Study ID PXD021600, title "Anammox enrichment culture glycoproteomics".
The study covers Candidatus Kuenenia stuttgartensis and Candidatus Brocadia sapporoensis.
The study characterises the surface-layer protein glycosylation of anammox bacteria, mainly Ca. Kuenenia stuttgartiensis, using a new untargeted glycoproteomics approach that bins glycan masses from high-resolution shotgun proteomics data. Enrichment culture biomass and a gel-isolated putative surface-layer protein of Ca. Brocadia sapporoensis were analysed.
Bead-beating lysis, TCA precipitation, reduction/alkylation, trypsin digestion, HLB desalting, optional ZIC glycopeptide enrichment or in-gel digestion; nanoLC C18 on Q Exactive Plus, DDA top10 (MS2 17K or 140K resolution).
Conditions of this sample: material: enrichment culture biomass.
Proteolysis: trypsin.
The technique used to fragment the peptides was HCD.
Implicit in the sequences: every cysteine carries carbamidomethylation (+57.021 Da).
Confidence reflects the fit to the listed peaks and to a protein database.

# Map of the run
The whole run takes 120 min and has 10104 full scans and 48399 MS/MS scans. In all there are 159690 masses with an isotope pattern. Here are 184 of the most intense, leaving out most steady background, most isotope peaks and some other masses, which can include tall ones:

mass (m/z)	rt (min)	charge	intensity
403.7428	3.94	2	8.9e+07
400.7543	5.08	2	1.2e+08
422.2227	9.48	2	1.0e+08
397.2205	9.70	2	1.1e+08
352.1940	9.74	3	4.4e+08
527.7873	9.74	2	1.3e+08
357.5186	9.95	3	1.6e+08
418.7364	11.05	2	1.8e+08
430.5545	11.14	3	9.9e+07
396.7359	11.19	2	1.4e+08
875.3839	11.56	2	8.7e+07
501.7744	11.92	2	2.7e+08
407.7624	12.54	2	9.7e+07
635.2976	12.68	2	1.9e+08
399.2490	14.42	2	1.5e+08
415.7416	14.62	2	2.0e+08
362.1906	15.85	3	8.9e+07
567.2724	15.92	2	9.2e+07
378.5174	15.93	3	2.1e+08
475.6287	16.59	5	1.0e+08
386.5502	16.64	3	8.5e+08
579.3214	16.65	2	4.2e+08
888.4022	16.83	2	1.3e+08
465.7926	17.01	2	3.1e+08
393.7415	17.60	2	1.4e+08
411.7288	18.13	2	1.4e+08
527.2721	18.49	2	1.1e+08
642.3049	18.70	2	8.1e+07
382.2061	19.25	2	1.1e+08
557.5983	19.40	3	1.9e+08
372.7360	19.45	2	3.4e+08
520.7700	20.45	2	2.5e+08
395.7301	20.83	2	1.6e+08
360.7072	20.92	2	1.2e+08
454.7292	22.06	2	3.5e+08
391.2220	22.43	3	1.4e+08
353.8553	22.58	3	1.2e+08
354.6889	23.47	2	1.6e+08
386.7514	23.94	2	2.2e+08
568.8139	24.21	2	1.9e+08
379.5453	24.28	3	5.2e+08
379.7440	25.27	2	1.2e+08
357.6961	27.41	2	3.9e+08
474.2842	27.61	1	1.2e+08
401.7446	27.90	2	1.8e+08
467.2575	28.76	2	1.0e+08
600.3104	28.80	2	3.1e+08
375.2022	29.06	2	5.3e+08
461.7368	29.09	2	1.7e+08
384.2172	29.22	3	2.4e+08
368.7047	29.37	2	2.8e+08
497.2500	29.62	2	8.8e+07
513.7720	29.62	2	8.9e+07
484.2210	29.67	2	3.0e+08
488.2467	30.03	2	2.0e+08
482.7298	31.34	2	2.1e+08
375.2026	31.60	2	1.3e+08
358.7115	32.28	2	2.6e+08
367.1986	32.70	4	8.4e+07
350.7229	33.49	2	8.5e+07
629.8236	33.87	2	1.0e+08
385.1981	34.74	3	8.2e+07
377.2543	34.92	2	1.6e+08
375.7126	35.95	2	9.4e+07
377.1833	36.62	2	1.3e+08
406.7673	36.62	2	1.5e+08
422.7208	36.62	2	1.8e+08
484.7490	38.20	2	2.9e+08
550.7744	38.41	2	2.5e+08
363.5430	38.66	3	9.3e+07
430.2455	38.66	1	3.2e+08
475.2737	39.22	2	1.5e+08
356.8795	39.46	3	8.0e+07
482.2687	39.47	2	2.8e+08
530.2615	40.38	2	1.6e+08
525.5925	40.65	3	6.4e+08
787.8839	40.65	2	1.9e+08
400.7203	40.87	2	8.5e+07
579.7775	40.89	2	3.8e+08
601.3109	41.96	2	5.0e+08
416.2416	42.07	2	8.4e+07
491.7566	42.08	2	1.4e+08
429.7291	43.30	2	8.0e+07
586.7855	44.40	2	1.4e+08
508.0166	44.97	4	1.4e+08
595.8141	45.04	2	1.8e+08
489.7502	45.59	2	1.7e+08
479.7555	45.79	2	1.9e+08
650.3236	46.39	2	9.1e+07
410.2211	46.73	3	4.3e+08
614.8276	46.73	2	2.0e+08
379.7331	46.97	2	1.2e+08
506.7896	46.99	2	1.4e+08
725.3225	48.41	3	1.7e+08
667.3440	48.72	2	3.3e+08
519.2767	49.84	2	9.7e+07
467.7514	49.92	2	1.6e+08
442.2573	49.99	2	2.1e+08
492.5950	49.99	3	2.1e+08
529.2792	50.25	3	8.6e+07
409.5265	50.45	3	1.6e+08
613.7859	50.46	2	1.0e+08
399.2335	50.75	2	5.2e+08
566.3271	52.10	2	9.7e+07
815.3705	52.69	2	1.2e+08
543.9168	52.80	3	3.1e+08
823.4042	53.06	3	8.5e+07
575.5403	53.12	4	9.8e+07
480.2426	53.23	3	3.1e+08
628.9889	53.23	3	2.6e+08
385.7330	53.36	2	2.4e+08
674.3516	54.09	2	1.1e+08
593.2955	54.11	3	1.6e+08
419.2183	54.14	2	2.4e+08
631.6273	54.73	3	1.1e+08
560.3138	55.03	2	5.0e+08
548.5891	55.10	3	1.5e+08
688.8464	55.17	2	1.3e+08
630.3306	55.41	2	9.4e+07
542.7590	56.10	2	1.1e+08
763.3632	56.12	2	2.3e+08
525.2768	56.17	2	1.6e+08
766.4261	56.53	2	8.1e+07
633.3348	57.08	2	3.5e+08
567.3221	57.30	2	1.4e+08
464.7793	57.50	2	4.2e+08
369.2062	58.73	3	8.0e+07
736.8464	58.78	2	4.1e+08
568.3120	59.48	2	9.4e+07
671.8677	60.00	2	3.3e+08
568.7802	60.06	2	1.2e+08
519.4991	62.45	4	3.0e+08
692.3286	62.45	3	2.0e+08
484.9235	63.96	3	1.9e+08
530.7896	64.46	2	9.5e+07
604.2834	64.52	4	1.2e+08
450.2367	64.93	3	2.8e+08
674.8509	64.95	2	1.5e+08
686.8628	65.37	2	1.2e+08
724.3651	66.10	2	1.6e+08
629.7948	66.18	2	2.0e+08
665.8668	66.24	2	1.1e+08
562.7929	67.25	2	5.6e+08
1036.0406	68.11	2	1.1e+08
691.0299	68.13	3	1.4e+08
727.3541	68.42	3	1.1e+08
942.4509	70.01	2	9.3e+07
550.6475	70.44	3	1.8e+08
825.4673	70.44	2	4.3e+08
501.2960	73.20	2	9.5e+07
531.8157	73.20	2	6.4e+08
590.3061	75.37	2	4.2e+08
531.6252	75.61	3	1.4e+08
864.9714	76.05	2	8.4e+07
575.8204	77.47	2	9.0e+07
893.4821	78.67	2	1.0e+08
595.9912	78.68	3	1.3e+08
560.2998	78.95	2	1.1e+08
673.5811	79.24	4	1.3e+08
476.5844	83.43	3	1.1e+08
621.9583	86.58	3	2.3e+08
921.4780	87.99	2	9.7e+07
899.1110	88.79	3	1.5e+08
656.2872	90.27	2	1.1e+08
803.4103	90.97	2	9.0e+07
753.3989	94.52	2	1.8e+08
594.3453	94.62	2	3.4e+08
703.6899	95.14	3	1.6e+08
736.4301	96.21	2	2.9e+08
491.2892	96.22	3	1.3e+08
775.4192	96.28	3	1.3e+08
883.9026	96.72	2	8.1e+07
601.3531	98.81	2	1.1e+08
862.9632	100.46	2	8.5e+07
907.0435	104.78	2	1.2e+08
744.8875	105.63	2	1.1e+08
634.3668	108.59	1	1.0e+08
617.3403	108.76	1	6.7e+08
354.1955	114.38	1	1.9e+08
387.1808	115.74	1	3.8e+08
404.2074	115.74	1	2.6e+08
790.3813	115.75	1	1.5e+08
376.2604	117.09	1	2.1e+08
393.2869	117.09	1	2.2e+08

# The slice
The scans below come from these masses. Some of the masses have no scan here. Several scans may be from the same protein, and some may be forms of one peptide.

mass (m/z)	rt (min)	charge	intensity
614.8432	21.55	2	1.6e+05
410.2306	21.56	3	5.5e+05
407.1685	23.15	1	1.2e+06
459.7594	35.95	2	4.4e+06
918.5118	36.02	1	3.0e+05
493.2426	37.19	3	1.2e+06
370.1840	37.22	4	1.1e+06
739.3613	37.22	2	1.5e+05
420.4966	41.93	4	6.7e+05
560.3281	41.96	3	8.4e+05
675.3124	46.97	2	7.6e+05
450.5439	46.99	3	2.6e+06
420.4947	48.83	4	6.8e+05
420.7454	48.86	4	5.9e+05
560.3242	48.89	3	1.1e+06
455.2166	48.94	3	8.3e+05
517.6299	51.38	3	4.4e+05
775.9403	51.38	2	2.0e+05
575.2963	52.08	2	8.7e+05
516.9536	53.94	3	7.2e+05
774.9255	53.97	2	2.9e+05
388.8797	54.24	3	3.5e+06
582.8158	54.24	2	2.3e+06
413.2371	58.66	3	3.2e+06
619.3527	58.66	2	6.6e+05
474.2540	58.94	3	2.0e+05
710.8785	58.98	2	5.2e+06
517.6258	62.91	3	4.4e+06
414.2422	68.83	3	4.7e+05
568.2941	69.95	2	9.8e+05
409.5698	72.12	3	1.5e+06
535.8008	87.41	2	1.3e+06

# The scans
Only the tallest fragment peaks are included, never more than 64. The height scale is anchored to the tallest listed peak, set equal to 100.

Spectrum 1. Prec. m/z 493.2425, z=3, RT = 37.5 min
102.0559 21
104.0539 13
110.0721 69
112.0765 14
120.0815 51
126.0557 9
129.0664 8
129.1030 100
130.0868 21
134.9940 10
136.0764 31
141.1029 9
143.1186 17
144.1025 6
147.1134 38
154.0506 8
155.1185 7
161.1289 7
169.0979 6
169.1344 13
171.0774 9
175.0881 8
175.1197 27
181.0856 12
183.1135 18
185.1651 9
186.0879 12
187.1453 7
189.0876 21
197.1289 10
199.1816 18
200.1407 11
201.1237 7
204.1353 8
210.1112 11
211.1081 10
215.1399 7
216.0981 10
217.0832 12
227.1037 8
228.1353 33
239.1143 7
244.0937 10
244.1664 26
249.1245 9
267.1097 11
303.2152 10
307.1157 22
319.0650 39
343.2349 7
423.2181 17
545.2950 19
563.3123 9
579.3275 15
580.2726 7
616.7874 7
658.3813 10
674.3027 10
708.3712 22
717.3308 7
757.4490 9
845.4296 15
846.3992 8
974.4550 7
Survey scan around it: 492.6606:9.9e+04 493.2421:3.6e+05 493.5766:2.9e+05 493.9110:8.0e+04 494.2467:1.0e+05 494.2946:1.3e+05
Explained peaks: 147.1134 y1 +K, 303.2152 y2 +R, 579.3275 y4 +FE, 708.3712 y5 +E, 845.4296 y6 +H, 423.2181 y6^2+, 228.1353 b2 +LN, 129.1030 y1-18, 130.0868 y1-17, 616.7874 y9-18^2+, 674.3027 y10-17^2+, 211.1081 b2-17, 200.1407 a2, 102.0559 imm(E), 110.0721 imm(H), 120.0815 imm(F)
Candidate peptides:
* LNEFEHEFERK | confident
Protein: Putative membrane protein (KsCSTR_05260, Q1Q050, Kuenenia stuttgartiensis)

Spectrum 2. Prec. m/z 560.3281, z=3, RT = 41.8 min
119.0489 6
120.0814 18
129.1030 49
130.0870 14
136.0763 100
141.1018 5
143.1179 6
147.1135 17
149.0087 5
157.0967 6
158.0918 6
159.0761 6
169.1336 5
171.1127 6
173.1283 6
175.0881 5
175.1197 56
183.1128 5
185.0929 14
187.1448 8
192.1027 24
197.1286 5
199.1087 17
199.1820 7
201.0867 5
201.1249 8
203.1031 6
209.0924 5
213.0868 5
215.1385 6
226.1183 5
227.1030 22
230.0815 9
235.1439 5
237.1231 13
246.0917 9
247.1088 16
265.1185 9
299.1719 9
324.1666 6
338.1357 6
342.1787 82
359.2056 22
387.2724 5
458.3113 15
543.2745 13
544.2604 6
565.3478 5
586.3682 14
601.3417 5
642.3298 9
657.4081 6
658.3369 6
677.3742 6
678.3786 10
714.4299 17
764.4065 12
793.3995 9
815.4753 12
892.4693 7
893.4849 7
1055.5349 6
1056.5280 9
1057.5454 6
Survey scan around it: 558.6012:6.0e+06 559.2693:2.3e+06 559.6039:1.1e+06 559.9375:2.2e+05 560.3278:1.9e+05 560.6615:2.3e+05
Explained peaks: 175.1197 y1 +R, 387.2724 y3 +LV, 458.3113 y4 +A, 586.3682 y5 +Q, 657.4081 y6 +A, 714.4299 y7 +G, 815.4753 y8 +T, 565.3478 b5, 158.0918 y1-17
Candidate peptides:
* KHVSIVAETGAQALVR | confident
Protein: Putative membrane protein (KsCSTR_05260, Q1Q050, Kuenenia stuttgartiensis)

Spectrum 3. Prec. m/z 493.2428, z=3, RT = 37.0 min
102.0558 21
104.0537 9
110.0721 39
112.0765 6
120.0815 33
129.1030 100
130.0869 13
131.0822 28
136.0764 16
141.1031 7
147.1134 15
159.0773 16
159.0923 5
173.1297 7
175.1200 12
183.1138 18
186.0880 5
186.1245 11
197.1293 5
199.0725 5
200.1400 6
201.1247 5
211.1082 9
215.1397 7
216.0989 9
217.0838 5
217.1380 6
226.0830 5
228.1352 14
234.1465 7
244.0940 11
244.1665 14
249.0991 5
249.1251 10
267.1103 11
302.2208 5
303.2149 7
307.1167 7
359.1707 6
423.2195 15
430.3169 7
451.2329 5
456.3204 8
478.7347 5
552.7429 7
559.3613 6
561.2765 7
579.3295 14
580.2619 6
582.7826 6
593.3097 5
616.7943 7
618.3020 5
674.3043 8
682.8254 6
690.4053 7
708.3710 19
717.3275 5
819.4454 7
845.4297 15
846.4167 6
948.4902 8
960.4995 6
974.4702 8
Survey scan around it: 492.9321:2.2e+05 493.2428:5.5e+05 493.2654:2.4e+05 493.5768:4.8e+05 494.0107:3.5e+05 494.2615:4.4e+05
The same precursor as scan 1 and at about the same time. Recurring here: scan 1's b2, y1, y2, y4, y5, y6 and y6^2+.
Explained peaks: 147.1134 y1 +K, 303.2149 y2 +R, 579.3295 y4 +FE, 708.3710 y5 +E, 845.4297 y6 +H, 423.2195 y6^2+, 974.4702 y7 +E, 561.2765 y8^2+ +F, 682.8254 y10^2+ +NE, 228.1352 b2 +LN, 129.1030 y1-18, 130.0869 y1-17, 478.7347 y7-18^2+, 616.7943 y9-18^2+, 674.3043 y10-17^2+, 211.1082 b2-17, 200.1400 a2, 102.0558 imm(E), 110.0721 imm(H), 120.0815 imm(F)
Candidate peptides:
* LNEFEHEFERK | confident
Protein: Putative membrane protein (KsCSTR_05260, Q1Q050, Kuenenia stuttgartiensis)

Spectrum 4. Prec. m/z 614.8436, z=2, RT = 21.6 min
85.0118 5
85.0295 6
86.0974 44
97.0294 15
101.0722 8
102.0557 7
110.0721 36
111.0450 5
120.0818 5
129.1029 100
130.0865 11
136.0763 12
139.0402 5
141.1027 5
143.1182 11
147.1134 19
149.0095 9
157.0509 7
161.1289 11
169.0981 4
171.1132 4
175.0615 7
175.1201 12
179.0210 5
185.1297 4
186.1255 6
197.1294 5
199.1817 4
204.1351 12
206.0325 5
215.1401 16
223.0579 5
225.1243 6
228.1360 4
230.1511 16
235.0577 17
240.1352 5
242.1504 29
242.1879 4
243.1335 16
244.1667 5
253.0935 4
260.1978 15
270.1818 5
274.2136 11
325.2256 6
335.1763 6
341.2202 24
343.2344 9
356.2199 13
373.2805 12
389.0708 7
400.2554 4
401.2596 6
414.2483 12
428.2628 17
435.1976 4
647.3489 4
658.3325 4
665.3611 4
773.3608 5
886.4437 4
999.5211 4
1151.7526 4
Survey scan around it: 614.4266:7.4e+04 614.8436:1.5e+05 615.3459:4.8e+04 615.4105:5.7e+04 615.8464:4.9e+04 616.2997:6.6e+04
Explained peaks: 147.1134 y1 +K, 204.1351 y2 +G, 335.1763 y3 +M, 658.3325 y6 +HSV, 773.3608 y7 +D, 886.4437 y8 +I, 999.5211 y9 +L, 230.1511 b2 +TK, 343.2344 b3 +L, 129.1029 y1-18, 130.0865 y1-17, 186.1255 y2-18, 325.2256 b3-18, 86.0974 imm(L/I), 110.0721 imm(H)
Candidate peptides:
* TKLIDHSVMGK | confident
Protein: Putative membrane protein (KsCSTR_05260, Q1Q050, Kuenenia stuttgartiensis)

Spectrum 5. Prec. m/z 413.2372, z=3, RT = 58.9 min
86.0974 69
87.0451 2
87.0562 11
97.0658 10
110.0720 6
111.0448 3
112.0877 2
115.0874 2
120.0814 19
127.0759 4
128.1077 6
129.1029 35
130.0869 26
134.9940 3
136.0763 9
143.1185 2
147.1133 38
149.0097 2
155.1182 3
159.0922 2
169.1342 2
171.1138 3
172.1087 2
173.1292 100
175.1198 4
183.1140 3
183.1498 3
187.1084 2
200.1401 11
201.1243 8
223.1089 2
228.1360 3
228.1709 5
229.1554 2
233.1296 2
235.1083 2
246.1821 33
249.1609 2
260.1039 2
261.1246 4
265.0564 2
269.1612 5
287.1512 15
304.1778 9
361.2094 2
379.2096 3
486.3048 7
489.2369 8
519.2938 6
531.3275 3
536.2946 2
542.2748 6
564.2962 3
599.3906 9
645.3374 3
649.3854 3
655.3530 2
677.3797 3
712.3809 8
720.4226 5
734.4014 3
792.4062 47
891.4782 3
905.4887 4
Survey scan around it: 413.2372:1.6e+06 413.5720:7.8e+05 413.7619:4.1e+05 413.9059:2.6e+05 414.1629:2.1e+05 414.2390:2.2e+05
Explained peaks: 147.1133 y1 +K, 246.1821 y2 +V, 361.2094 y3 +D, 519.2938 y8^2+, 201.1243 b2 +SL, 129.1029 y1-18, 130.0869 y1-17, 228.1709 y2-18, 229.1554 y2-17, 183.1140 b2-18, 173.1292 a2, 233.1296 int. PY-28, 261.1246 int. PY, 304.1778 int. FR, 489.2369 int. PYLD, 564.2962 int. FRPY, 86.0974 imm(L/I), 112.0877 imm(R-17), 120.0814 imm(F), 136.0763 imm(Y)
Candidate peptides:
* SLFRPYLDVK | confident
Protein: Putative membrane protein (KsCSTR_05260, Q1Q050, Kuenenia stuttgartiensis)

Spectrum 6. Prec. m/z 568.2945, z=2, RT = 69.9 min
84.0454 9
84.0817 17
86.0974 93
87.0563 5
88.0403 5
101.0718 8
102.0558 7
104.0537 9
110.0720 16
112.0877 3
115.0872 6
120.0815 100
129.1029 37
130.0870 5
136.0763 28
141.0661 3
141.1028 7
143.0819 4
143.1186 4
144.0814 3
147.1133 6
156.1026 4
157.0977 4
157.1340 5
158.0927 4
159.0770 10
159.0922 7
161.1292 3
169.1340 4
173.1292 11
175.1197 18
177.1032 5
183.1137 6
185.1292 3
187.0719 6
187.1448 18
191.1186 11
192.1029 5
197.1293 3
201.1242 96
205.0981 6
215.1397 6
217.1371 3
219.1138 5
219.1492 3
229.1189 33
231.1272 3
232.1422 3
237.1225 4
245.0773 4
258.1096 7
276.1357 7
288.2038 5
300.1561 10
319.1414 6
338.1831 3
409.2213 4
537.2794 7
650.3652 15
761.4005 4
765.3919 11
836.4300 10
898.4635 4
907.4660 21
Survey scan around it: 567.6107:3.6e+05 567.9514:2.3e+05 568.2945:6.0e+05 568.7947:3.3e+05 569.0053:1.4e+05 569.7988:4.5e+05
Explained peaks: 175.1197 y1 +R, 338.1831 y2 +Y, 409.2213 y3 +A, 537.2794 y4 +Q, 650.3652 y5 +I, 765.3919 y6 +D, 836.4300 y7 +A, 907.4660 y8 +A, 229.1189 b2 +DI, 300.1561 b3 +A, 158.0927 y1-17, 88.0403 a1, 201.1242 a2, 115.0872 int. AA-28, 143.0819 int. AA, 157.1340 int. IA-28, 159.0770 int. AD-28, 185.1292 int. IA, 187.0719 int. AD, 258.1096 int. AAD, 84.0454 imm(Q-17), 86.0974 imm(L/I), 101.0718 imm(Q), 112.0877 imm(R-17), 136.0763 imm(Y)
Candidate peptides:
* DIAADIQAYR | confident
Protein: Putative membrane protein (KsCSTR_05260, Q1Q050, Kuenenia stuttgartiensis)

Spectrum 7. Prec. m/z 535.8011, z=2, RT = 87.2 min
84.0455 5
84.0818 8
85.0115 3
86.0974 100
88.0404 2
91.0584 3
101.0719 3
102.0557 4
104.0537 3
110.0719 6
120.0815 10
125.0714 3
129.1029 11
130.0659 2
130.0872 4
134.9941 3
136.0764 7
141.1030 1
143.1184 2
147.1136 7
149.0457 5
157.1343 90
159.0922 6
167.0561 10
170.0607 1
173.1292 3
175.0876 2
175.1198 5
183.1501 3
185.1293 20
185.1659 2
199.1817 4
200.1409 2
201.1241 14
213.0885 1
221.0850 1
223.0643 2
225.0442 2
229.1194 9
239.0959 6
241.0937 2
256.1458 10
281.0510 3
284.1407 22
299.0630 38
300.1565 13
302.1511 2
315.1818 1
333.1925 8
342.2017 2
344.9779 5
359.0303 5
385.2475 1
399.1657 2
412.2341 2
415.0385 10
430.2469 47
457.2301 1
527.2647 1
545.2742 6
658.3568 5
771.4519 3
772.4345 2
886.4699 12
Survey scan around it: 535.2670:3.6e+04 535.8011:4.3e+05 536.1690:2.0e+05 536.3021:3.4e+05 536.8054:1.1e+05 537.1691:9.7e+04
Explained peaks: 147.1136 y1 +K, 333.1925 y2 +W, 430.2469 y3 +P, 545.2742 y4 +D, 658.3568 y5 +L, 886.4699 y7 +DI, 185.1293 b2 +AI, 300.1565 b3 +D, 129.1029 y1-18, 130.0872 y1-17, 315.1818 y2-18, 412.2341 y3-18, 527.2647 y4-18, 157.1343 a2, 201.1241 int. ID-28, 213.0885 int. DP, 229.1194 int. ID, 256.1458 int. PW-28, 284.1407 int. PW, 342.2017 int. IDI, 399.1657 int. DPW, 457.2301 int. DILD, 84.0818 imm(K-17), 86.0974 imm(L/I), 88.0404 imm(D), 159.0922 imm(W)
Candidate peptides:
* AIDILDPWK | confident
Protein: Putative membrane protein (KsCSTR_05260, Q1Q050, Kuenenia stuttgartiensis)

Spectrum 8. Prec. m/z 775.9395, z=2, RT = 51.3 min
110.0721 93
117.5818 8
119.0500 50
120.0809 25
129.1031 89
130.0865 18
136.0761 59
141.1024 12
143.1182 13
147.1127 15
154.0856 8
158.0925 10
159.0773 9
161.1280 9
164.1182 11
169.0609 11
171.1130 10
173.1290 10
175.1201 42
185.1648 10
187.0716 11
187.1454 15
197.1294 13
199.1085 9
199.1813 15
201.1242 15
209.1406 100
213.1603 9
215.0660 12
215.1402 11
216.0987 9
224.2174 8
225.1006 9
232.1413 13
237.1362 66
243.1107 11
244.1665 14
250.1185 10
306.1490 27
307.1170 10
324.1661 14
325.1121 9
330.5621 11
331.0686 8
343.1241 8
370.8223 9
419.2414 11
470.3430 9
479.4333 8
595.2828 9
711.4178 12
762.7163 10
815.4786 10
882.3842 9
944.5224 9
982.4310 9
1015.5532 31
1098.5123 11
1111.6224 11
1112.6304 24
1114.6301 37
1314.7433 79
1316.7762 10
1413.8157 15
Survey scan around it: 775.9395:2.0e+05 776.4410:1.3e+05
Explained peaks: 175.1201 y1 +R, 815.4786 y8, 944.5224 y9 +E, 1015.5532 y10 +A, 1114.6301 y11 +V, 1314.7433 y13 +SI, 1413.8157 y14 +V, 237.1362 b2 +HV, 324.1661 b3 +S, 158.0925 y1-17, 419.2414 b4-18, 209.1406 a2, 143.1182 int. VA-28, 159.0773 int. TG, 171.1130 int. VA, 173.1290 int. SI-28, 185.1648 int. IV-28, 201.1242 int. SI, 213.1603 int. IV, 110.0721 imm(H)
Candidate peptides:
* HVSIVAETGAQALVR | confident
Protein: Putative membrane protein (KsCSTR_05260, Q1Q050, Kuenenia stuttgartiensis)

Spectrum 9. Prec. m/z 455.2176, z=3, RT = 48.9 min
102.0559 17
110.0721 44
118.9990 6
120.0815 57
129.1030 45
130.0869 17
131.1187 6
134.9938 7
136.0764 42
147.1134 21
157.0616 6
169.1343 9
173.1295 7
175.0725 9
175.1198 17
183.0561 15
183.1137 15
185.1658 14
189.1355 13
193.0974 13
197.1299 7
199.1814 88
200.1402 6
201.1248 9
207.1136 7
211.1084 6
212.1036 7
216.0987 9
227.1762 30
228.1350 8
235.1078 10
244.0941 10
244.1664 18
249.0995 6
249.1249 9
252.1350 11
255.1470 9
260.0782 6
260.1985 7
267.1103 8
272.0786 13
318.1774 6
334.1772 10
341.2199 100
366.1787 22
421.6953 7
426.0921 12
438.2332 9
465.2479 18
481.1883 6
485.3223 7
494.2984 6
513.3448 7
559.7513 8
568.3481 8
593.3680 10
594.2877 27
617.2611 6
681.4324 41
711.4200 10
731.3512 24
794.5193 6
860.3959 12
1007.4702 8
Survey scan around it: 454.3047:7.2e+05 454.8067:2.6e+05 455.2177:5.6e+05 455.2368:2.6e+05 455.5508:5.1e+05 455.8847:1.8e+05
Against scan 1, the neutral mass is about 114.07 Da lighter. The peaks in common include scan 1's b2. Shifted by that mass, divided by the ion's charge: scan 1's y4 to 465.2479 (y3 here), y5 to 594.2877 (y4 here), y6 to 731.3512 (y5 here), y6^2+ to 366.1787 (y5^2+ here).
Explained peaks: 175.1198 y1 +R, 318.1774 y2 +E(+14.02), 465.2479 y3 +F, 594.2877 y4 +E, 731.3512 y5 +H, 366.1787 y5^2+, 860.3959 y6 +E, 1007.4702 y7 +F, 228.1350 b2 +LN, 421.6953 y6-18^2+, 559.7513 y8-18^2+, 617.2611 y9-17^2+, 211.1084 b2-17, 200.1402 a2, 102.0559 imm(E), 110.0721 imm(H), 120.0815 imm(F)
Candidate peptides:
* LNEFEHEFE(+14.02)R | leaning
* LNEFEHEFER(+14.02) | doubtful
Protein: Putative membrane protein (KsCSTR_05260, Q1Q050, Kuenenia stuttgartiensis)

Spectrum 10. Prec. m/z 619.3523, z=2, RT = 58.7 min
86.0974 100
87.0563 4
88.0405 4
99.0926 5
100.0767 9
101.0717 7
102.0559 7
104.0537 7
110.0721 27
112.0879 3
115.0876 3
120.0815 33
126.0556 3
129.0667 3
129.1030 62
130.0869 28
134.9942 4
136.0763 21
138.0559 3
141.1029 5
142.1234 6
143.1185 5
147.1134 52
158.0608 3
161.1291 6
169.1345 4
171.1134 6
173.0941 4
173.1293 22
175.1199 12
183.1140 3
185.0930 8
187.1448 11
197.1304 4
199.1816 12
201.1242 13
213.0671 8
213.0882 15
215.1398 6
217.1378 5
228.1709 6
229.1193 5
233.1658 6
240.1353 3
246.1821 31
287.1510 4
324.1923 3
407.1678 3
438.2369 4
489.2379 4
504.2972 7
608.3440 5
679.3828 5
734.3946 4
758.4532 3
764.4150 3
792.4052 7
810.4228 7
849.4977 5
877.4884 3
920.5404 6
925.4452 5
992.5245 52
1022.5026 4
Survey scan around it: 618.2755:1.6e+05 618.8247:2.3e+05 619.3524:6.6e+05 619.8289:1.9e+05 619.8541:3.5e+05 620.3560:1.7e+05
Same neutral mass as scan 5, in a different charge state and at about the same time. Shared peaks include that scan's b2, y1 and y2.
Explained peaks: 147.1134 y1 +K, 246.1821 y2 +V, 201.1242 b2 +SL, 504.2972 b4 +FR, 764.4150 b6 +PY, 877.4884 b7 +L, 992.5245 b8 +D, 129.1030 y1-18, 130.0869 y1-17, 228.1709 y2-18, 183.1140 b2-18, 173.1293 a2, 849.4977 a7, 229.1193 int. LD, 489.2379 int. PYLD, 86.0974 imm(L/I), 88.0405 imm(D), 112.0879 imm(R-17), 120.0815 imm(F), 136.0763 imm(Y)
Candidate peptides:
* SLFRPYLDVK | confident
Protein: Putative membrane protein (KsCSTR_05260, Q1Q050, Kuenenia stuttgartiensis)

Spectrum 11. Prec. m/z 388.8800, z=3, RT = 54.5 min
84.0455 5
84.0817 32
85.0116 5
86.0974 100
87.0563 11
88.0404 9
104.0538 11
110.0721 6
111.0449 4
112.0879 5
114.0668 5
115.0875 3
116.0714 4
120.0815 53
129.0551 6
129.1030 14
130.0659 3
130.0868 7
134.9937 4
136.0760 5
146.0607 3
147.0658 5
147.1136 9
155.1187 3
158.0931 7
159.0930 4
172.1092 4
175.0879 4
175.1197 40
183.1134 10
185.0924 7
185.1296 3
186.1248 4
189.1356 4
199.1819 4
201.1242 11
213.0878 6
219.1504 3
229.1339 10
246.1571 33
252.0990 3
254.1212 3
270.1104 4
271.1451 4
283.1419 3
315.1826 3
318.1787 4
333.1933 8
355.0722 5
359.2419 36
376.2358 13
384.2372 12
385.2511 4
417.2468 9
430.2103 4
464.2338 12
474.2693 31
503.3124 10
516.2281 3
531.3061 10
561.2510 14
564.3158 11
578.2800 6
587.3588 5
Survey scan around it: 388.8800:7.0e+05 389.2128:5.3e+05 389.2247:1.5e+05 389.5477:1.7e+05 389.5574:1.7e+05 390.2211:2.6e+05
Explained peaks: 175.1197 y1 +R, 246.1571 y2 +A, 359.2419 y3 +I, 474.2693 y4 +D, 587.3588 y5 +L, 186.1248 b2 +KG, 333.1933 b3 +F, 464.2338 b4 +M, 578.2800 b5 +N, 158.0931 y1-17, 315.1826 b3-18, 561.2510 b5-17, 185.1296 int. IA, 84.0817 imm(K-17), 86.0974 imm(L/I), 87.0563 imm(N), 88.0404 imm(D), 104.0538 imm(M), 112.0879 imm(R-17), 120.0815 imm(F)
Candidate peptides:
* KGFMNLDIAR | confident
Protein: Putative membrane protein (KsCSTR_05260, Q1Q050, Kuenenia stuttgartiensis)

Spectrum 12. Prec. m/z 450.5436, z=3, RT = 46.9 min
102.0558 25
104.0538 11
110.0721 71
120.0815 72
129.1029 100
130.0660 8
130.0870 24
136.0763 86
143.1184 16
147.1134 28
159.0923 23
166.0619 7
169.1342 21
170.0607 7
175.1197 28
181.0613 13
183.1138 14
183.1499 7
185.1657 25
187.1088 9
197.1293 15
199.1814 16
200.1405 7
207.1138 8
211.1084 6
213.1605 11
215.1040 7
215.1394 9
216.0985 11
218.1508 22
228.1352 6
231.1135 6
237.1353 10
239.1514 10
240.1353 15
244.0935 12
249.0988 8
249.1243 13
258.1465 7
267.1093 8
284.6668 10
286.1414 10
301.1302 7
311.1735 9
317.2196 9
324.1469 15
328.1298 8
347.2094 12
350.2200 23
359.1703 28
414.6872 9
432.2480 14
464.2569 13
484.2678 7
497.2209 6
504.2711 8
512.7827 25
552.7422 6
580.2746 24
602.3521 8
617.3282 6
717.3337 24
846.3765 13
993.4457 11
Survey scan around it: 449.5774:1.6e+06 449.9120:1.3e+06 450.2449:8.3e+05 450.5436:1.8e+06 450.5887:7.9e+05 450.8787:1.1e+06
Compared with scan 1, this peptide measures about 128.10 Da lighter. Shared peaks include that scan's b2. Shifted by that mass, divided by the ion's charge: scan 1's y2 to 175.1197 (y1 here), y5 to 580.2746 (y4 here), y6 to 717.3337 (y5 here), y6^2+ to 359.1703 (y5^2+ here).
Explained peaks: 175.1197 y1 +R, 580.2746 y4 +EFE, 717.3337 y5 +H, 359.1703 y5^2+, 846.3765 y6 +E, 993.4457 y7 +F, 228.1352 b2 +LN, 414.6872 y6-18^2+, 552.7422 y8-18^2+, 211.1084 b2-17, 200.1405 a2, 102.0558 imm(E), 110.0721 imm(H), 120.0815 imm(F)
Candidate peptides:
* LNEFEHEFER | confident
Protein: Putative membrane protein (KsCSTR_05260, Q1Q050, Kuenenia stuttgartiensis)
Likely co-fragmented peptide: IVHYMTGLDVAK/3 at m/z 449.58, with 147.1134 y1, 213.1605 b2, 218.1508 y2, 317.2196 y3, 350.2200 b3, 432.2480 y4, 602.3521 y6

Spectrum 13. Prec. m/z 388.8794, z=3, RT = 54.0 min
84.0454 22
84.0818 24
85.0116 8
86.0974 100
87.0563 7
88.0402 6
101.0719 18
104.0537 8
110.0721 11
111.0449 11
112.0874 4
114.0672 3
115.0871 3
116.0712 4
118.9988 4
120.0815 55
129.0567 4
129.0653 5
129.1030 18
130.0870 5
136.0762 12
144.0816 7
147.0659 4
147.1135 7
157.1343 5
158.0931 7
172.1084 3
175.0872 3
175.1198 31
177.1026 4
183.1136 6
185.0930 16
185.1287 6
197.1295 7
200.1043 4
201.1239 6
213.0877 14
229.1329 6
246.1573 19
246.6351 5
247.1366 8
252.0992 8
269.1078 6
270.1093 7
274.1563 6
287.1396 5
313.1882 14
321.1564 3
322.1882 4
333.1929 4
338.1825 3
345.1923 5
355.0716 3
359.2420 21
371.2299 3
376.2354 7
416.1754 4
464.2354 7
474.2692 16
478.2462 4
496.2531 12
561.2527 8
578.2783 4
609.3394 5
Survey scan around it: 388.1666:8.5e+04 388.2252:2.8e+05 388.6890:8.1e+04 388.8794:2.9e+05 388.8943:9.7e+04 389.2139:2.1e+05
The same precursor as scan 11 and at about the same time. Recurring here: that scan's b3, b4, b5, y1, y2, y3 and y4.
Explained peaks: 175.1198 y1 +R, 246.1573 y2 +A, 359.2420 y3 +I, 474.2692 y4 +D, 333.1929 b3 +KGF, 464.2354 b4 +M, 578.2783 b5 +N, 158.0931 y1-17, 229.1329 y2-17, 561.2527 b5-17, 157.1343 int. IA-28, 185.1287 int. IA, 84.0818 imm(K-17), 86.0974 imm(L/I), 87.0563 imm(N), 88.0402 imm(D), 104.0537 imm(M), 112.0874 imm(R-17), 120.0815 imm(F)
Candidate peptides:
* KGFMNLDIAR | confident
Protein: Putative membrane protein (KsCSTR_05260, Q1Q050, Kuenenia stuttgartiensis)

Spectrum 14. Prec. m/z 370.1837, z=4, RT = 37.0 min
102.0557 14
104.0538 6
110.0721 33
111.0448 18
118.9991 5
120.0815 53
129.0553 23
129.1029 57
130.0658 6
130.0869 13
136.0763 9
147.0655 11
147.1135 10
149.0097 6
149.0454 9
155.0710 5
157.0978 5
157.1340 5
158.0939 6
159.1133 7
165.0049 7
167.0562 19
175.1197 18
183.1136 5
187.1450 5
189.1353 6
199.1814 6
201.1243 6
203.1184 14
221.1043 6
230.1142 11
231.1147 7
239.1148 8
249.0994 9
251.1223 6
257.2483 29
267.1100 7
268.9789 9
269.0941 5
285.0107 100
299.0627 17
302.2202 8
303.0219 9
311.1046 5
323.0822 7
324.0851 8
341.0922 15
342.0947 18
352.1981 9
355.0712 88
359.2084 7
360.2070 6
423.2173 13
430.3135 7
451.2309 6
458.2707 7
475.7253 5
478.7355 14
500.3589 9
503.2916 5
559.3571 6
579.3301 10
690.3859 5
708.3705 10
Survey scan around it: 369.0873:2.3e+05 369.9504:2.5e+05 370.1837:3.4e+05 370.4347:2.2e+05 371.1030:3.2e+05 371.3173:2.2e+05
The same neutral mass as scan 1, in a different charge state and at about the same time. Shared peaks include scan 1's y1, y4, y5 and y6^2+.
Explained peaks: 147.1135 y1 +K, 579.3301 y4 +FER, 708.3705 y5 +E, 423.2173 y6^2+ +H, 129.1029 y1-18, 130.0869 y1-17, 478.7355 y7-18^2+, 102.0557 imm(E), 110.0721 imm(H), 120.0815 imm(F)
Candidate peptides:
* LNEFEHEFERK | fairly confident
Protein: Putative membrane protein (KsCSTR_05260, Q1Q050, Kuenenia stuttgartiensis)

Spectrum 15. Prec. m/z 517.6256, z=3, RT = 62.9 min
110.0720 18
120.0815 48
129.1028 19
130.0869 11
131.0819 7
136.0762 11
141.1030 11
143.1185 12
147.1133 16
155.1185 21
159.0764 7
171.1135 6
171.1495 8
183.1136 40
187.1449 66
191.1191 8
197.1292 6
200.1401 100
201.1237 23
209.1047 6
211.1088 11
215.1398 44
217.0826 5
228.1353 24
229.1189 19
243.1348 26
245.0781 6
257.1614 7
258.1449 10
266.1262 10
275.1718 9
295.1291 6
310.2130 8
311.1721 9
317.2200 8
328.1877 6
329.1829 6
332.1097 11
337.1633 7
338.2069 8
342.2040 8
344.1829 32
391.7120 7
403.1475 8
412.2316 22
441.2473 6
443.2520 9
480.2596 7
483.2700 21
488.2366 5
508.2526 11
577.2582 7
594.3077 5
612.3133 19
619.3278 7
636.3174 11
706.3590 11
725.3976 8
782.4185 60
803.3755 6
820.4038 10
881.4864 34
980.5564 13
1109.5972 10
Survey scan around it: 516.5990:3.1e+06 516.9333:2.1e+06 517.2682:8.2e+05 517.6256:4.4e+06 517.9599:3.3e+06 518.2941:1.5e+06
Explained peaks: 147.1133 y1 +K, 275.1718 y2 +Q, 412.2316 y3 +H, 483.2700 y4 +A, 612.3133 y5 +E, 725.3976 y6 +L, 782.4185 y7 +G, 391.7120 y7^2+, 881.4864 y8 +V, 441.2473 y8^2+, 980.5564 y9 +V, 1109.5972 y10 +E, 228.1353 b2 +NL, 329.1829 b3 +T, 129.1028 y1-18, 130.0869 y1-17, 257.1614 y2-18, 258.1449 y2-17, 594.3077 y5-18, 211.1088 b2-17, 311.1721 b3-18, 200.1401 a2, 143.1185 int. GL-28, 171.1135 int. GL, 187.1449 int. LT-28, 197.1292 int. LT-18, 201.1237 int. EV-28, 209.1047 int. AH, 215.1398 int. LT, 229.1189 int. EV, 243.1348 int. LE, 266.1262 int. HQ, 328.1877 int. EVV, 337.1633 int. AHQ, 342.2040 int. LEV, 344.1829 int. TLE, 443.2520 int. TLEV, 110.0720 imm(H)
Candidate peptides:
* NLTLEVVGLEAHQK | confident
Protein: Putative membrane protein (KsCSTR_05260, Q1Q050, Kuenenia stuttgartiensis)
Likely co-fragmented peptide: ASEDLVINSGNMGIK/3 at m/z 516.60, with 159.0764 b2, 317.2200 y3, 403.1475 b4, 619.3278 y6, 706.3590 y7, 820.4038 y8

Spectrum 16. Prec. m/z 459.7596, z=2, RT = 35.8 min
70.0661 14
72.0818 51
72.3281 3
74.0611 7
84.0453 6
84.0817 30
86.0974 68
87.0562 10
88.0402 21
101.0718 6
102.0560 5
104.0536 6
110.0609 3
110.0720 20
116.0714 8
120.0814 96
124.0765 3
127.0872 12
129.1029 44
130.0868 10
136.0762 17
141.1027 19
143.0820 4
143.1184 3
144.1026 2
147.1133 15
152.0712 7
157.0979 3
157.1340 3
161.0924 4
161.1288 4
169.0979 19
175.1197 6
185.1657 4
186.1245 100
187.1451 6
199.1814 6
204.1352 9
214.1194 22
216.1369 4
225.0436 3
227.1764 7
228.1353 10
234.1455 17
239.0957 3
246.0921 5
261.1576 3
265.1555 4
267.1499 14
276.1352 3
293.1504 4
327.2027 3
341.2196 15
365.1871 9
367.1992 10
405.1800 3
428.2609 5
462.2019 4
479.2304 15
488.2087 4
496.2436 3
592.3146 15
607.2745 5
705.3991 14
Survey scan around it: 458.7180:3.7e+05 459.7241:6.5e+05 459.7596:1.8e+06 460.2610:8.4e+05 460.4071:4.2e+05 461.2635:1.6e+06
Explained peaks: 147.1133 y1 +K, 234.1455 y2 +S, 365.1871 y3 +M, 479.2304 y4 +N, 592.3146 y5 +L, 705.3991 y6 +I, 214.1194 b2 +NV, 327.2027 b3 +I, 129.1029 y1-18, 130.0868 y1-17, 216.1369 y2-18, 462.2019 y4-17, 87.0562 a1, 186.1245 a2, 199.1814 int. IL-28, 227.1764 int. IL, 228.1353 int. LN, 246.0921 int. NM, 341.2196 int. ILN, 72.0818 imm(V), 84.0817 imm(K-17), 86.0974 imm(L/I), 104.0536 imm(M)
Candidate peptides:
* NVILNMSK | confident
Protein: Putative membrane protein (KsCSTR_05260, Q1Q050, Kuenenia stuttgartiensis)

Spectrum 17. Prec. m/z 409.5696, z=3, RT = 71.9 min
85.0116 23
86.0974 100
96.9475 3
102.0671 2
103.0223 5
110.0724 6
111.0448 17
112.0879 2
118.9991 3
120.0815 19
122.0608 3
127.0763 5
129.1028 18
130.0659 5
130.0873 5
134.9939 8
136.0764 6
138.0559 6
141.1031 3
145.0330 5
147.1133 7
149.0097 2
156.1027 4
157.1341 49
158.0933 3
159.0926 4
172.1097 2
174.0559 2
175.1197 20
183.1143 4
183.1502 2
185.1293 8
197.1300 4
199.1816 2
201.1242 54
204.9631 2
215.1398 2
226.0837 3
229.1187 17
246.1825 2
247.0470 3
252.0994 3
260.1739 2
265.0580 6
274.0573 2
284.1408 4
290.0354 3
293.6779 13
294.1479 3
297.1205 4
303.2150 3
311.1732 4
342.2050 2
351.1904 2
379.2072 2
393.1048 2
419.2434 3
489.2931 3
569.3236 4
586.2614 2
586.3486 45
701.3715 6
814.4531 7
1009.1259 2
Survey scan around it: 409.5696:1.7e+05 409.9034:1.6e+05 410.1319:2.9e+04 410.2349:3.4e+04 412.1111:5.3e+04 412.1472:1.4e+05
Compared with scan 7, the neutral mass is about 156.10 Da heavier. Shared peaks include scan 7's b2. Shifted by that mass: that scan's y1 to 303.2150 (y2 here), y2 to 489.2931 (y3 here), y3 to 586.3486 (y4 here), y4 to 701.3715 (y5 here), y5 to 814.4531 (y6 here).
Explained peaks: 175.1197 y1 +R, 303.2150 y2 +K, 489.2931 y3 +W, 586.3486 y4 +P, 293.6779 y4^2+, 701.3715 y5 +D, 351.1904 y5^2+, 814.4531 y6 +L, 185.1293 b2 +AI, 158.0933 y1-17, 569.3236 y4-17, 157.1341 a2, 201.1242 int. ID-28, 229.1187 int. ID, 284.1408 int. PW, 342.2050 int. IDI, 86.0974 imm(L/I), 112.0879 imm(R-17), 159.0926 imm(W)
Candidate peptides:
* AIDILDPWKR | confident
Protein: Putative membrane protein (KsCSTR_05260, Q1Q050, Kuenenia stuttgartiensis)

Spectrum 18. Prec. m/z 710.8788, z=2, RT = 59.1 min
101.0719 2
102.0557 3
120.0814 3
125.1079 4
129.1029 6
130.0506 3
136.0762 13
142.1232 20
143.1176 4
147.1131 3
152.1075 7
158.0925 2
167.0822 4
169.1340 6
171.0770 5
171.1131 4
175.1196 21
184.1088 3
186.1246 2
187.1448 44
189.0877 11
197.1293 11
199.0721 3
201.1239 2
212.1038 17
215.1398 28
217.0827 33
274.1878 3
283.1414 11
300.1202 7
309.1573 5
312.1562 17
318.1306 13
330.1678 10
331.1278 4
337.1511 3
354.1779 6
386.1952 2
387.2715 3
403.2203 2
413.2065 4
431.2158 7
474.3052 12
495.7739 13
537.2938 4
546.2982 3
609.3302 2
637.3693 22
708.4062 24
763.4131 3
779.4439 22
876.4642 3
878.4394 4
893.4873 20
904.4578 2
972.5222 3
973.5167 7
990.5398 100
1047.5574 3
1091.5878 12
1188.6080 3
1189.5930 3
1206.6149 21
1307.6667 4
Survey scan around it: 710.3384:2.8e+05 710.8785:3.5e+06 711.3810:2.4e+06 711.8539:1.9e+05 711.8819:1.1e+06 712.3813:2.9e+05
Explained peaks: 175.1196 y1 +R, 274.1878 y2 +V, 387.2715 y3 +L, 474.3052 y4 +S, 637.3693 y5 +Y, 708.4062 y6 +A, 779.4439 y7 +A, 893.4873 y8 +N, 990.5398 y9 +P, 495.7739 y9^2+, 1091.5878 y10 +T, 546.2982 y10^2+, 1206.6149 y11 +D, 1307.6667 y12 +T, 215.1398 b2 +LT, 330.1678 b3 +D, 431.2158 b4 +T, 158.0925 y1-17, 876.4642 y8-17, 972.5222 y9-18, 973.5167 y9-17, 537.2938 y10-18^2+, 1188.6080 y11-18, 1189.5930 y11-17, 197.1293 b2-18, 312.1562 b3-18, 413.2065 b4-18, 187.1448 a2, 403.2203 a4, 184.1088 int. PN-28, 189.0877 int. TD-28, 199.0721 int. TD-18, 201.1239 int. SL, 212.1038 int. PN, 217.0827 int. TD, 283.1414 int. PNA, 300.1202 int. TDT-18, 318.1306 int. TDT, 354.1779 int. PNAA, 136.0762 imm(Y)
Candidate peptides:
* LTDTPNAAYSLVR | confident
Protein: Putative membrane protein (KsCSTR_05260, Q1Q050, Kuenenia stuttgartiensis)

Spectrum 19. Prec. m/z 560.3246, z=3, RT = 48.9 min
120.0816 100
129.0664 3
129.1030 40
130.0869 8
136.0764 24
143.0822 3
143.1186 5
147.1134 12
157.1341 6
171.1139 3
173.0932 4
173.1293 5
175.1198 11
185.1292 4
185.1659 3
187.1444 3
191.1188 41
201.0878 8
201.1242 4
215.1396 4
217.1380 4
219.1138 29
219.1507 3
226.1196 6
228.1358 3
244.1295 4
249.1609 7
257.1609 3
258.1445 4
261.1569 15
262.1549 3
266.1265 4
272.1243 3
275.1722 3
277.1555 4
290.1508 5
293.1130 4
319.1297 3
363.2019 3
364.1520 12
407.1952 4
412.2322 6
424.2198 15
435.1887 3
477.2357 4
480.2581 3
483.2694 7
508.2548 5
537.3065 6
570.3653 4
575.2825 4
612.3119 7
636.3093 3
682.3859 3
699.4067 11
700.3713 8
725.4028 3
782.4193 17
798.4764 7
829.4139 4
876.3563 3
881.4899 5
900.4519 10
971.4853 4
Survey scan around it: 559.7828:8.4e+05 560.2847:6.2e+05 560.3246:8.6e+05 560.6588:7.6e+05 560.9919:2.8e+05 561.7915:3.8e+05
Against scan 15, the neutral mass is about 128.10 Da heavier. Shared peaks include scan 15's y1, y2, y3, y4, y5, y6, y7 and y8.
Explained peaks: 147.1134 y1 +K, 275.1722 y2 +Q, 412.2322 y3 +H, 483.2694 y4 +A, 612.3119 y5 +E, 725.4028 y6 +L, 363.2019 y6^2+, 782.4193 y7 +G, 881.4899 y8 +V, 570.3653 b5, 699.4067 b6 +E, 798.4764 b7 +V, 129.1030 y1-18, 130.0869 y1-17, 257.1609 y2-18, 258.1445 y2-17, 226.1196 b2-17, 682.3859 b6-17
Candidate peptides:
* KNLTLEVVGLEAHQK | confident
Protein: Putative membrane protein (KsCSTR_05260, Q1Q050, Kuenenia stuttgartiensis)

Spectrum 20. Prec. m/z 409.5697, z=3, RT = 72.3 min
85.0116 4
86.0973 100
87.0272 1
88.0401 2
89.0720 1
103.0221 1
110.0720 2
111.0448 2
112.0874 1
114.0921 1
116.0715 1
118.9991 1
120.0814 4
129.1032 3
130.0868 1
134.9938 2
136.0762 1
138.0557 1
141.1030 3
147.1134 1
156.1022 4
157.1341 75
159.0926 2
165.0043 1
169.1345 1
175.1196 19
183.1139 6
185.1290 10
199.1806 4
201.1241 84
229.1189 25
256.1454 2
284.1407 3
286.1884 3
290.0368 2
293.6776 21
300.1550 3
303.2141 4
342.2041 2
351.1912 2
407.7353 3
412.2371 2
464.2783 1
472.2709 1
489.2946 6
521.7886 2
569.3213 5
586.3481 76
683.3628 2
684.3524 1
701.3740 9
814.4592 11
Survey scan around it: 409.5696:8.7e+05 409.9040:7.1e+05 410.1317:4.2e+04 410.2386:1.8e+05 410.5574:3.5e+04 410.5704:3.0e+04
Same precursor as scan 17 and at about the same time. Recurring here: scan 17's y1, y2, y3, y4, y4^2+, y5, y5^2+ and y6.
Explained peaks: 175.1196 y1 +R, 303.2141 y2 +K, 489.2946 y3 +W, 586.3481 y4 +P, 293.6776 y4^2+, 701.3740 y5 +D, 351.1912 y5^2+, 814.4592 y6 +L, 407.7353 y6^2+, 464.2783 y7^2+ +I, 521.7886 y8^2+ +D, 185.1290 b2 +AI, 300.1550 b3 +D, 286.1884 y2-17, 472.2709 y3-17, 569.3213 y4-17, 683.3628 y5-18, 684.3524 y5-17, 157.1341 a2, 201.1241 int. ID-28, 229.1189 int. ID, 256.1454 int. PW-28, 284.1407 int. PW, 342.2041 int. IDI, 412.2371 int. PWK, 86.0973 imm(L/I), 88.0401 imm(D), 112.0874 imm(R-17), 159.0926 imm(W)
Candidate peptides:
* AIDILDPWKR | confident
Protein: Putative membrane protein (KsCSTR_05260, Q1Q050, Kuenenia stuttgartiensis)

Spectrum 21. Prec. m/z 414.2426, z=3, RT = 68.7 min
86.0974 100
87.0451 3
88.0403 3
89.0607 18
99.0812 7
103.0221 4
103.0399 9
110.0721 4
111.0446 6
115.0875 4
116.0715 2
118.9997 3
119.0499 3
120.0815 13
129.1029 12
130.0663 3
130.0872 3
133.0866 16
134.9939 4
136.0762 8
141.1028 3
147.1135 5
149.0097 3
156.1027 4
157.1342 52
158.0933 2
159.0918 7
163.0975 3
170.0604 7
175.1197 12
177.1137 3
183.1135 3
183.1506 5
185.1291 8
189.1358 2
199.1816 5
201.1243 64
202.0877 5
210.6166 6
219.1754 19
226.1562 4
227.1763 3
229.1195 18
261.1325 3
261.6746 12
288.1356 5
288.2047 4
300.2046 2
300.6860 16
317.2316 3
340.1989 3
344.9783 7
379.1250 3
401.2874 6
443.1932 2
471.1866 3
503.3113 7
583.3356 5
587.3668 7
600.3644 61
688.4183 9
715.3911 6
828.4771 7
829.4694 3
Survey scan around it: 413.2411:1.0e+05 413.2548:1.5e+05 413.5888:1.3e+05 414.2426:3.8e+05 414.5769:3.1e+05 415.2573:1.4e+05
Compared with scan 20, the neutral mass is about 14.02 Da heavier. The peaks in common include scan 20's b2 and y1. Moved by the same mass, divided by the ion's charge: scan 20's y2 to 317.2316, y3 to 503.3113, y4 to 600.3644, y4^2+ to 300.6860, y5 to 715.3911.
Explained peaks: 175.1197 y1 +R, 317.2316 y2 +K(+14.02), 503.3113 y3 +W, 600.3644 y4 +P, 300.6860 y4^2+, 715.3911 y5 +D, 828.4771 y6 +L, 185.1291 b2 +AI, 158.0933 y1-17, 300.2046 y2-17, 583.3356 y4-17, 157.1342 a2, 199.1816 int. IL-28, 201.1243 int. ID-28, 227.1763 int. IL, 229.1195 int. ID, 86.0974 imm(L/I), 88.0403 imm(D), 159.0918 imm(W)
Candidate peptides:
* AIDILDPWK(+14.02)R | fairly confident
Protein: Putative membrane protein (KsCSTR_05260, Q1Q050, Kuenenia stuttgartiensis)

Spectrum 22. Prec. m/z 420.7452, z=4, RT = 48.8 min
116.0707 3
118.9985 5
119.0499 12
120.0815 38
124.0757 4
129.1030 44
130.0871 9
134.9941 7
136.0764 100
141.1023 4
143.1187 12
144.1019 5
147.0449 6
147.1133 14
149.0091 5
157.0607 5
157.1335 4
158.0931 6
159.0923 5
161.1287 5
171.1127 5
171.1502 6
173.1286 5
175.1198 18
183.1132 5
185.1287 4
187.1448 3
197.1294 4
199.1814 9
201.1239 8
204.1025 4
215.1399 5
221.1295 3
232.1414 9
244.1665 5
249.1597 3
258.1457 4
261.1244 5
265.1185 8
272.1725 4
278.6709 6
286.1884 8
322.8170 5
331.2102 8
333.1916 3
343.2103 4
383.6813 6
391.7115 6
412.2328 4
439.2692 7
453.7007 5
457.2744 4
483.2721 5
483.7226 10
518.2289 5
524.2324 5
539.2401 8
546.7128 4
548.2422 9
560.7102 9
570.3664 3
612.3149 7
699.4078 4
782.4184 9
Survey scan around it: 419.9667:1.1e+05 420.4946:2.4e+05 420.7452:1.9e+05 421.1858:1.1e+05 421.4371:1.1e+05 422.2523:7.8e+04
Explained peaks: 147.1133 y1 +K, 412.2328 y3 +HQ, 483.2721 y4 +A, 612.3149 y5 +E, 782.4184 y7 +GL, 391.7115 y7^2+, 457.2744 b4, 570.3664 b5 +L, 699.4078 b6 +E, 129.1030 y1-18, 130.0871 y1-17, 258.1457 y2-17, 439.2692 b4-18
Candidate peptides:
* KNLTLEVVGLEAHQK picked at isotope +1 | fairly confident
Protein: Putative membrane protein (KsCSTR_05260, Q1Q050, Kuenenia stuttgartiensis)

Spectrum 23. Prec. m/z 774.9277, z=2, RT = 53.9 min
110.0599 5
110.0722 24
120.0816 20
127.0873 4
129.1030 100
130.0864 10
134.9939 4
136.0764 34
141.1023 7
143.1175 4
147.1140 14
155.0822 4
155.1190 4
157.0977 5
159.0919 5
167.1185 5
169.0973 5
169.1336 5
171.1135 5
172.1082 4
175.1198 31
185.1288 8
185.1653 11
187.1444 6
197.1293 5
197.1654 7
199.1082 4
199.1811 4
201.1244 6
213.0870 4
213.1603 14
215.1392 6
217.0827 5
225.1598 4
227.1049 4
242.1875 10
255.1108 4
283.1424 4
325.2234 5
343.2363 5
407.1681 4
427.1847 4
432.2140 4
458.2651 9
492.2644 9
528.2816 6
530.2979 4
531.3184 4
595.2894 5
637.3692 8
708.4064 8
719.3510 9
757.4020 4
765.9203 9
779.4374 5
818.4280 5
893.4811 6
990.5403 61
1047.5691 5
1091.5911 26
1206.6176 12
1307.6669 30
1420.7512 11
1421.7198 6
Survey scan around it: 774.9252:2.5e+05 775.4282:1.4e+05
Compared with scan 18, the neutral mass is about 128.10 Da heavier. Recurring here: that scan's y5, y6, y7, y8, y9, y10, y11 and y12. Shifted by that mass: that scan's b2 to 343.2363 (b3 here), b3 to 458.2651 (b4 here).
Explained peaks: 175.1198 y1 +R, 637.3692 y5, 708.4064 y6 +A, 779.4374 y7 +A, 893.4811 y8 +N, 990.5403 y9 +P, 1091.5911 y10 +T, 1206.6176 y11 +D, 1307.6669 y12 +T, 1420.7512 y13 +L, 242.1875 b2 +KL, 343.2363 b3 +T, 458.2651 b4 +D, 225.1598 b2-17, 325.2234 b3-18, 765.9203 precursor-18^2+, 171.1135 int. TP-28, 185.1653 int. LV-28, 187.1444 int. LT-28, 197.1293 int. LT-18, 199.1082 int. TP, 201.1244 int. SL, 213.1603 int. LV, 215.1392 int. LT, 217.0827 int. TD, 283.1424 int. PNA, 136.0764 imm(Y)
Candidate peptides:
* KLTDTPNAAYSLVR | confident
Protein: Putative membrane protein (KsCSTR_05260, Q1Q050, Kuenenia stuttgartiensis)

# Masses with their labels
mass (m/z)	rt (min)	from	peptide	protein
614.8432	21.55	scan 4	TKLIDHSVMGK	Putative membrane protein (Q1Q050)
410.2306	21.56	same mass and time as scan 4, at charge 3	TKLIDHSVMGK	Putative membrane protein (Q1Q050)
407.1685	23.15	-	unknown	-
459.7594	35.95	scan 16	NVILNMSK	Putative membrane protein (Q1Q050)
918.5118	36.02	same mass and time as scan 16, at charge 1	NVILNMSK	Putative membrane protein (Q1Q050)
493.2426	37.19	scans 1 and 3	LNEFEHEFERK	Putative membrane protein (Q1Q050)
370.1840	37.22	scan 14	LNEFEHEFERK	Putative membrane protein (Q1Q050)
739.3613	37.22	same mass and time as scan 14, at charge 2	LNEFEHEFERK	Putative membrane protein (Q1Q050)
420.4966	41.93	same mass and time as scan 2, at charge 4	KHVSIVAETGAQALVR	Putative membrane protein (Q1Q050)
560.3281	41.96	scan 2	KHVSIVAETGAQALVR	Putative membrane protein (Q1Q050)
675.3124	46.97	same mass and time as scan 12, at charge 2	LNEFEHEFER	Putative membrane protein (Q1Q050)
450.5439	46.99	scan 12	LNEFEHEFER	Putative membrane protein (Q1Q050)
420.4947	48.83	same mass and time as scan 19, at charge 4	KNLTLEVVGLEAHQK	Putative membrane protein (Q1Q050)
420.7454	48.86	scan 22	KNLTLEVVGLEAHQK picked at isotope +1	Putative membrane protein (Q1Q050)
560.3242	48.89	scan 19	KNLTLEVVGLEAHQK	Putative membrane protein (Q1Q050)
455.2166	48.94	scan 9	LNEFEHEFE(+14.02)R (site uncertain)	Putative membrane protein (Q1Q050)
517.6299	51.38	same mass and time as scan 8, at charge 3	HVSIVAETGAQALVR	Putative membrane protein (Q1Q050)
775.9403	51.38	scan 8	HVSIVAETGAQALVR	Putative membrane protein (Q1Q050)
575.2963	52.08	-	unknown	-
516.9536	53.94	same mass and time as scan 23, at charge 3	KLTDTPNAAYSLVR	Putative membrane protein (Q1Q050)
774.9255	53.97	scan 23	KLTDTPNAAYSLVR	Putative membrane protein (Q1Q050)
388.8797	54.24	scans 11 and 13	KGFMNLDIAR	Putative membrane protein (Q1Q050)
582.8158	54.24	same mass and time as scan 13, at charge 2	KGFMNLDIAR	Putative membrane protein (Q1Q050)
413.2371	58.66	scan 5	SLFRPYLDVK	Putative membrane protein (Q1Q050)
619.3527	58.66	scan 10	SLFRPYLDVK	Putative membrane protein (Q1Q050)
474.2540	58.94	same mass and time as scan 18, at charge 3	LTDTPNAAYSLVR	Putative membrane protein (Q1Q050)
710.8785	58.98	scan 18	LTDTPNAAYSLVR	Putative membrane protein (Q1Q050)
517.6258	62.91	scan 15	NLTLEVVGLEAHQK	Putative membrane protein (Q1Q050)
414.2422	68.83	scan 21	AIDILDPWK(+14.02)R	Putative membrane protein (Q1Q050)
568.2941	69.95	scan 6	DIAADIQAYR	Putative membrane protein (Q1Q050)
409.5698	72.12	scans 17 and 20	AIDILDPWKR	Putative membrane protein (Q1Q050)
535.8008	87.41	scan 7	AIDILDPWK	Putative membrane protein (Q1Q050)

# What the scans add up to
- Scans 1, 2, 3, 4, 5, 6, 7, 8, 9, 10, 11, 12, 13, 14, 15, 16, 17, 18, 19, 20, 21, 22 and 23: 15 peptides of Putative membrane protein (KsCSTR_05260, Q1Q050, Kuenenia stuttgartiensis). These scans cover residues 103-112, 302-311, 451-460, 496-539, 558-583 and 592-605 of its 652 residues.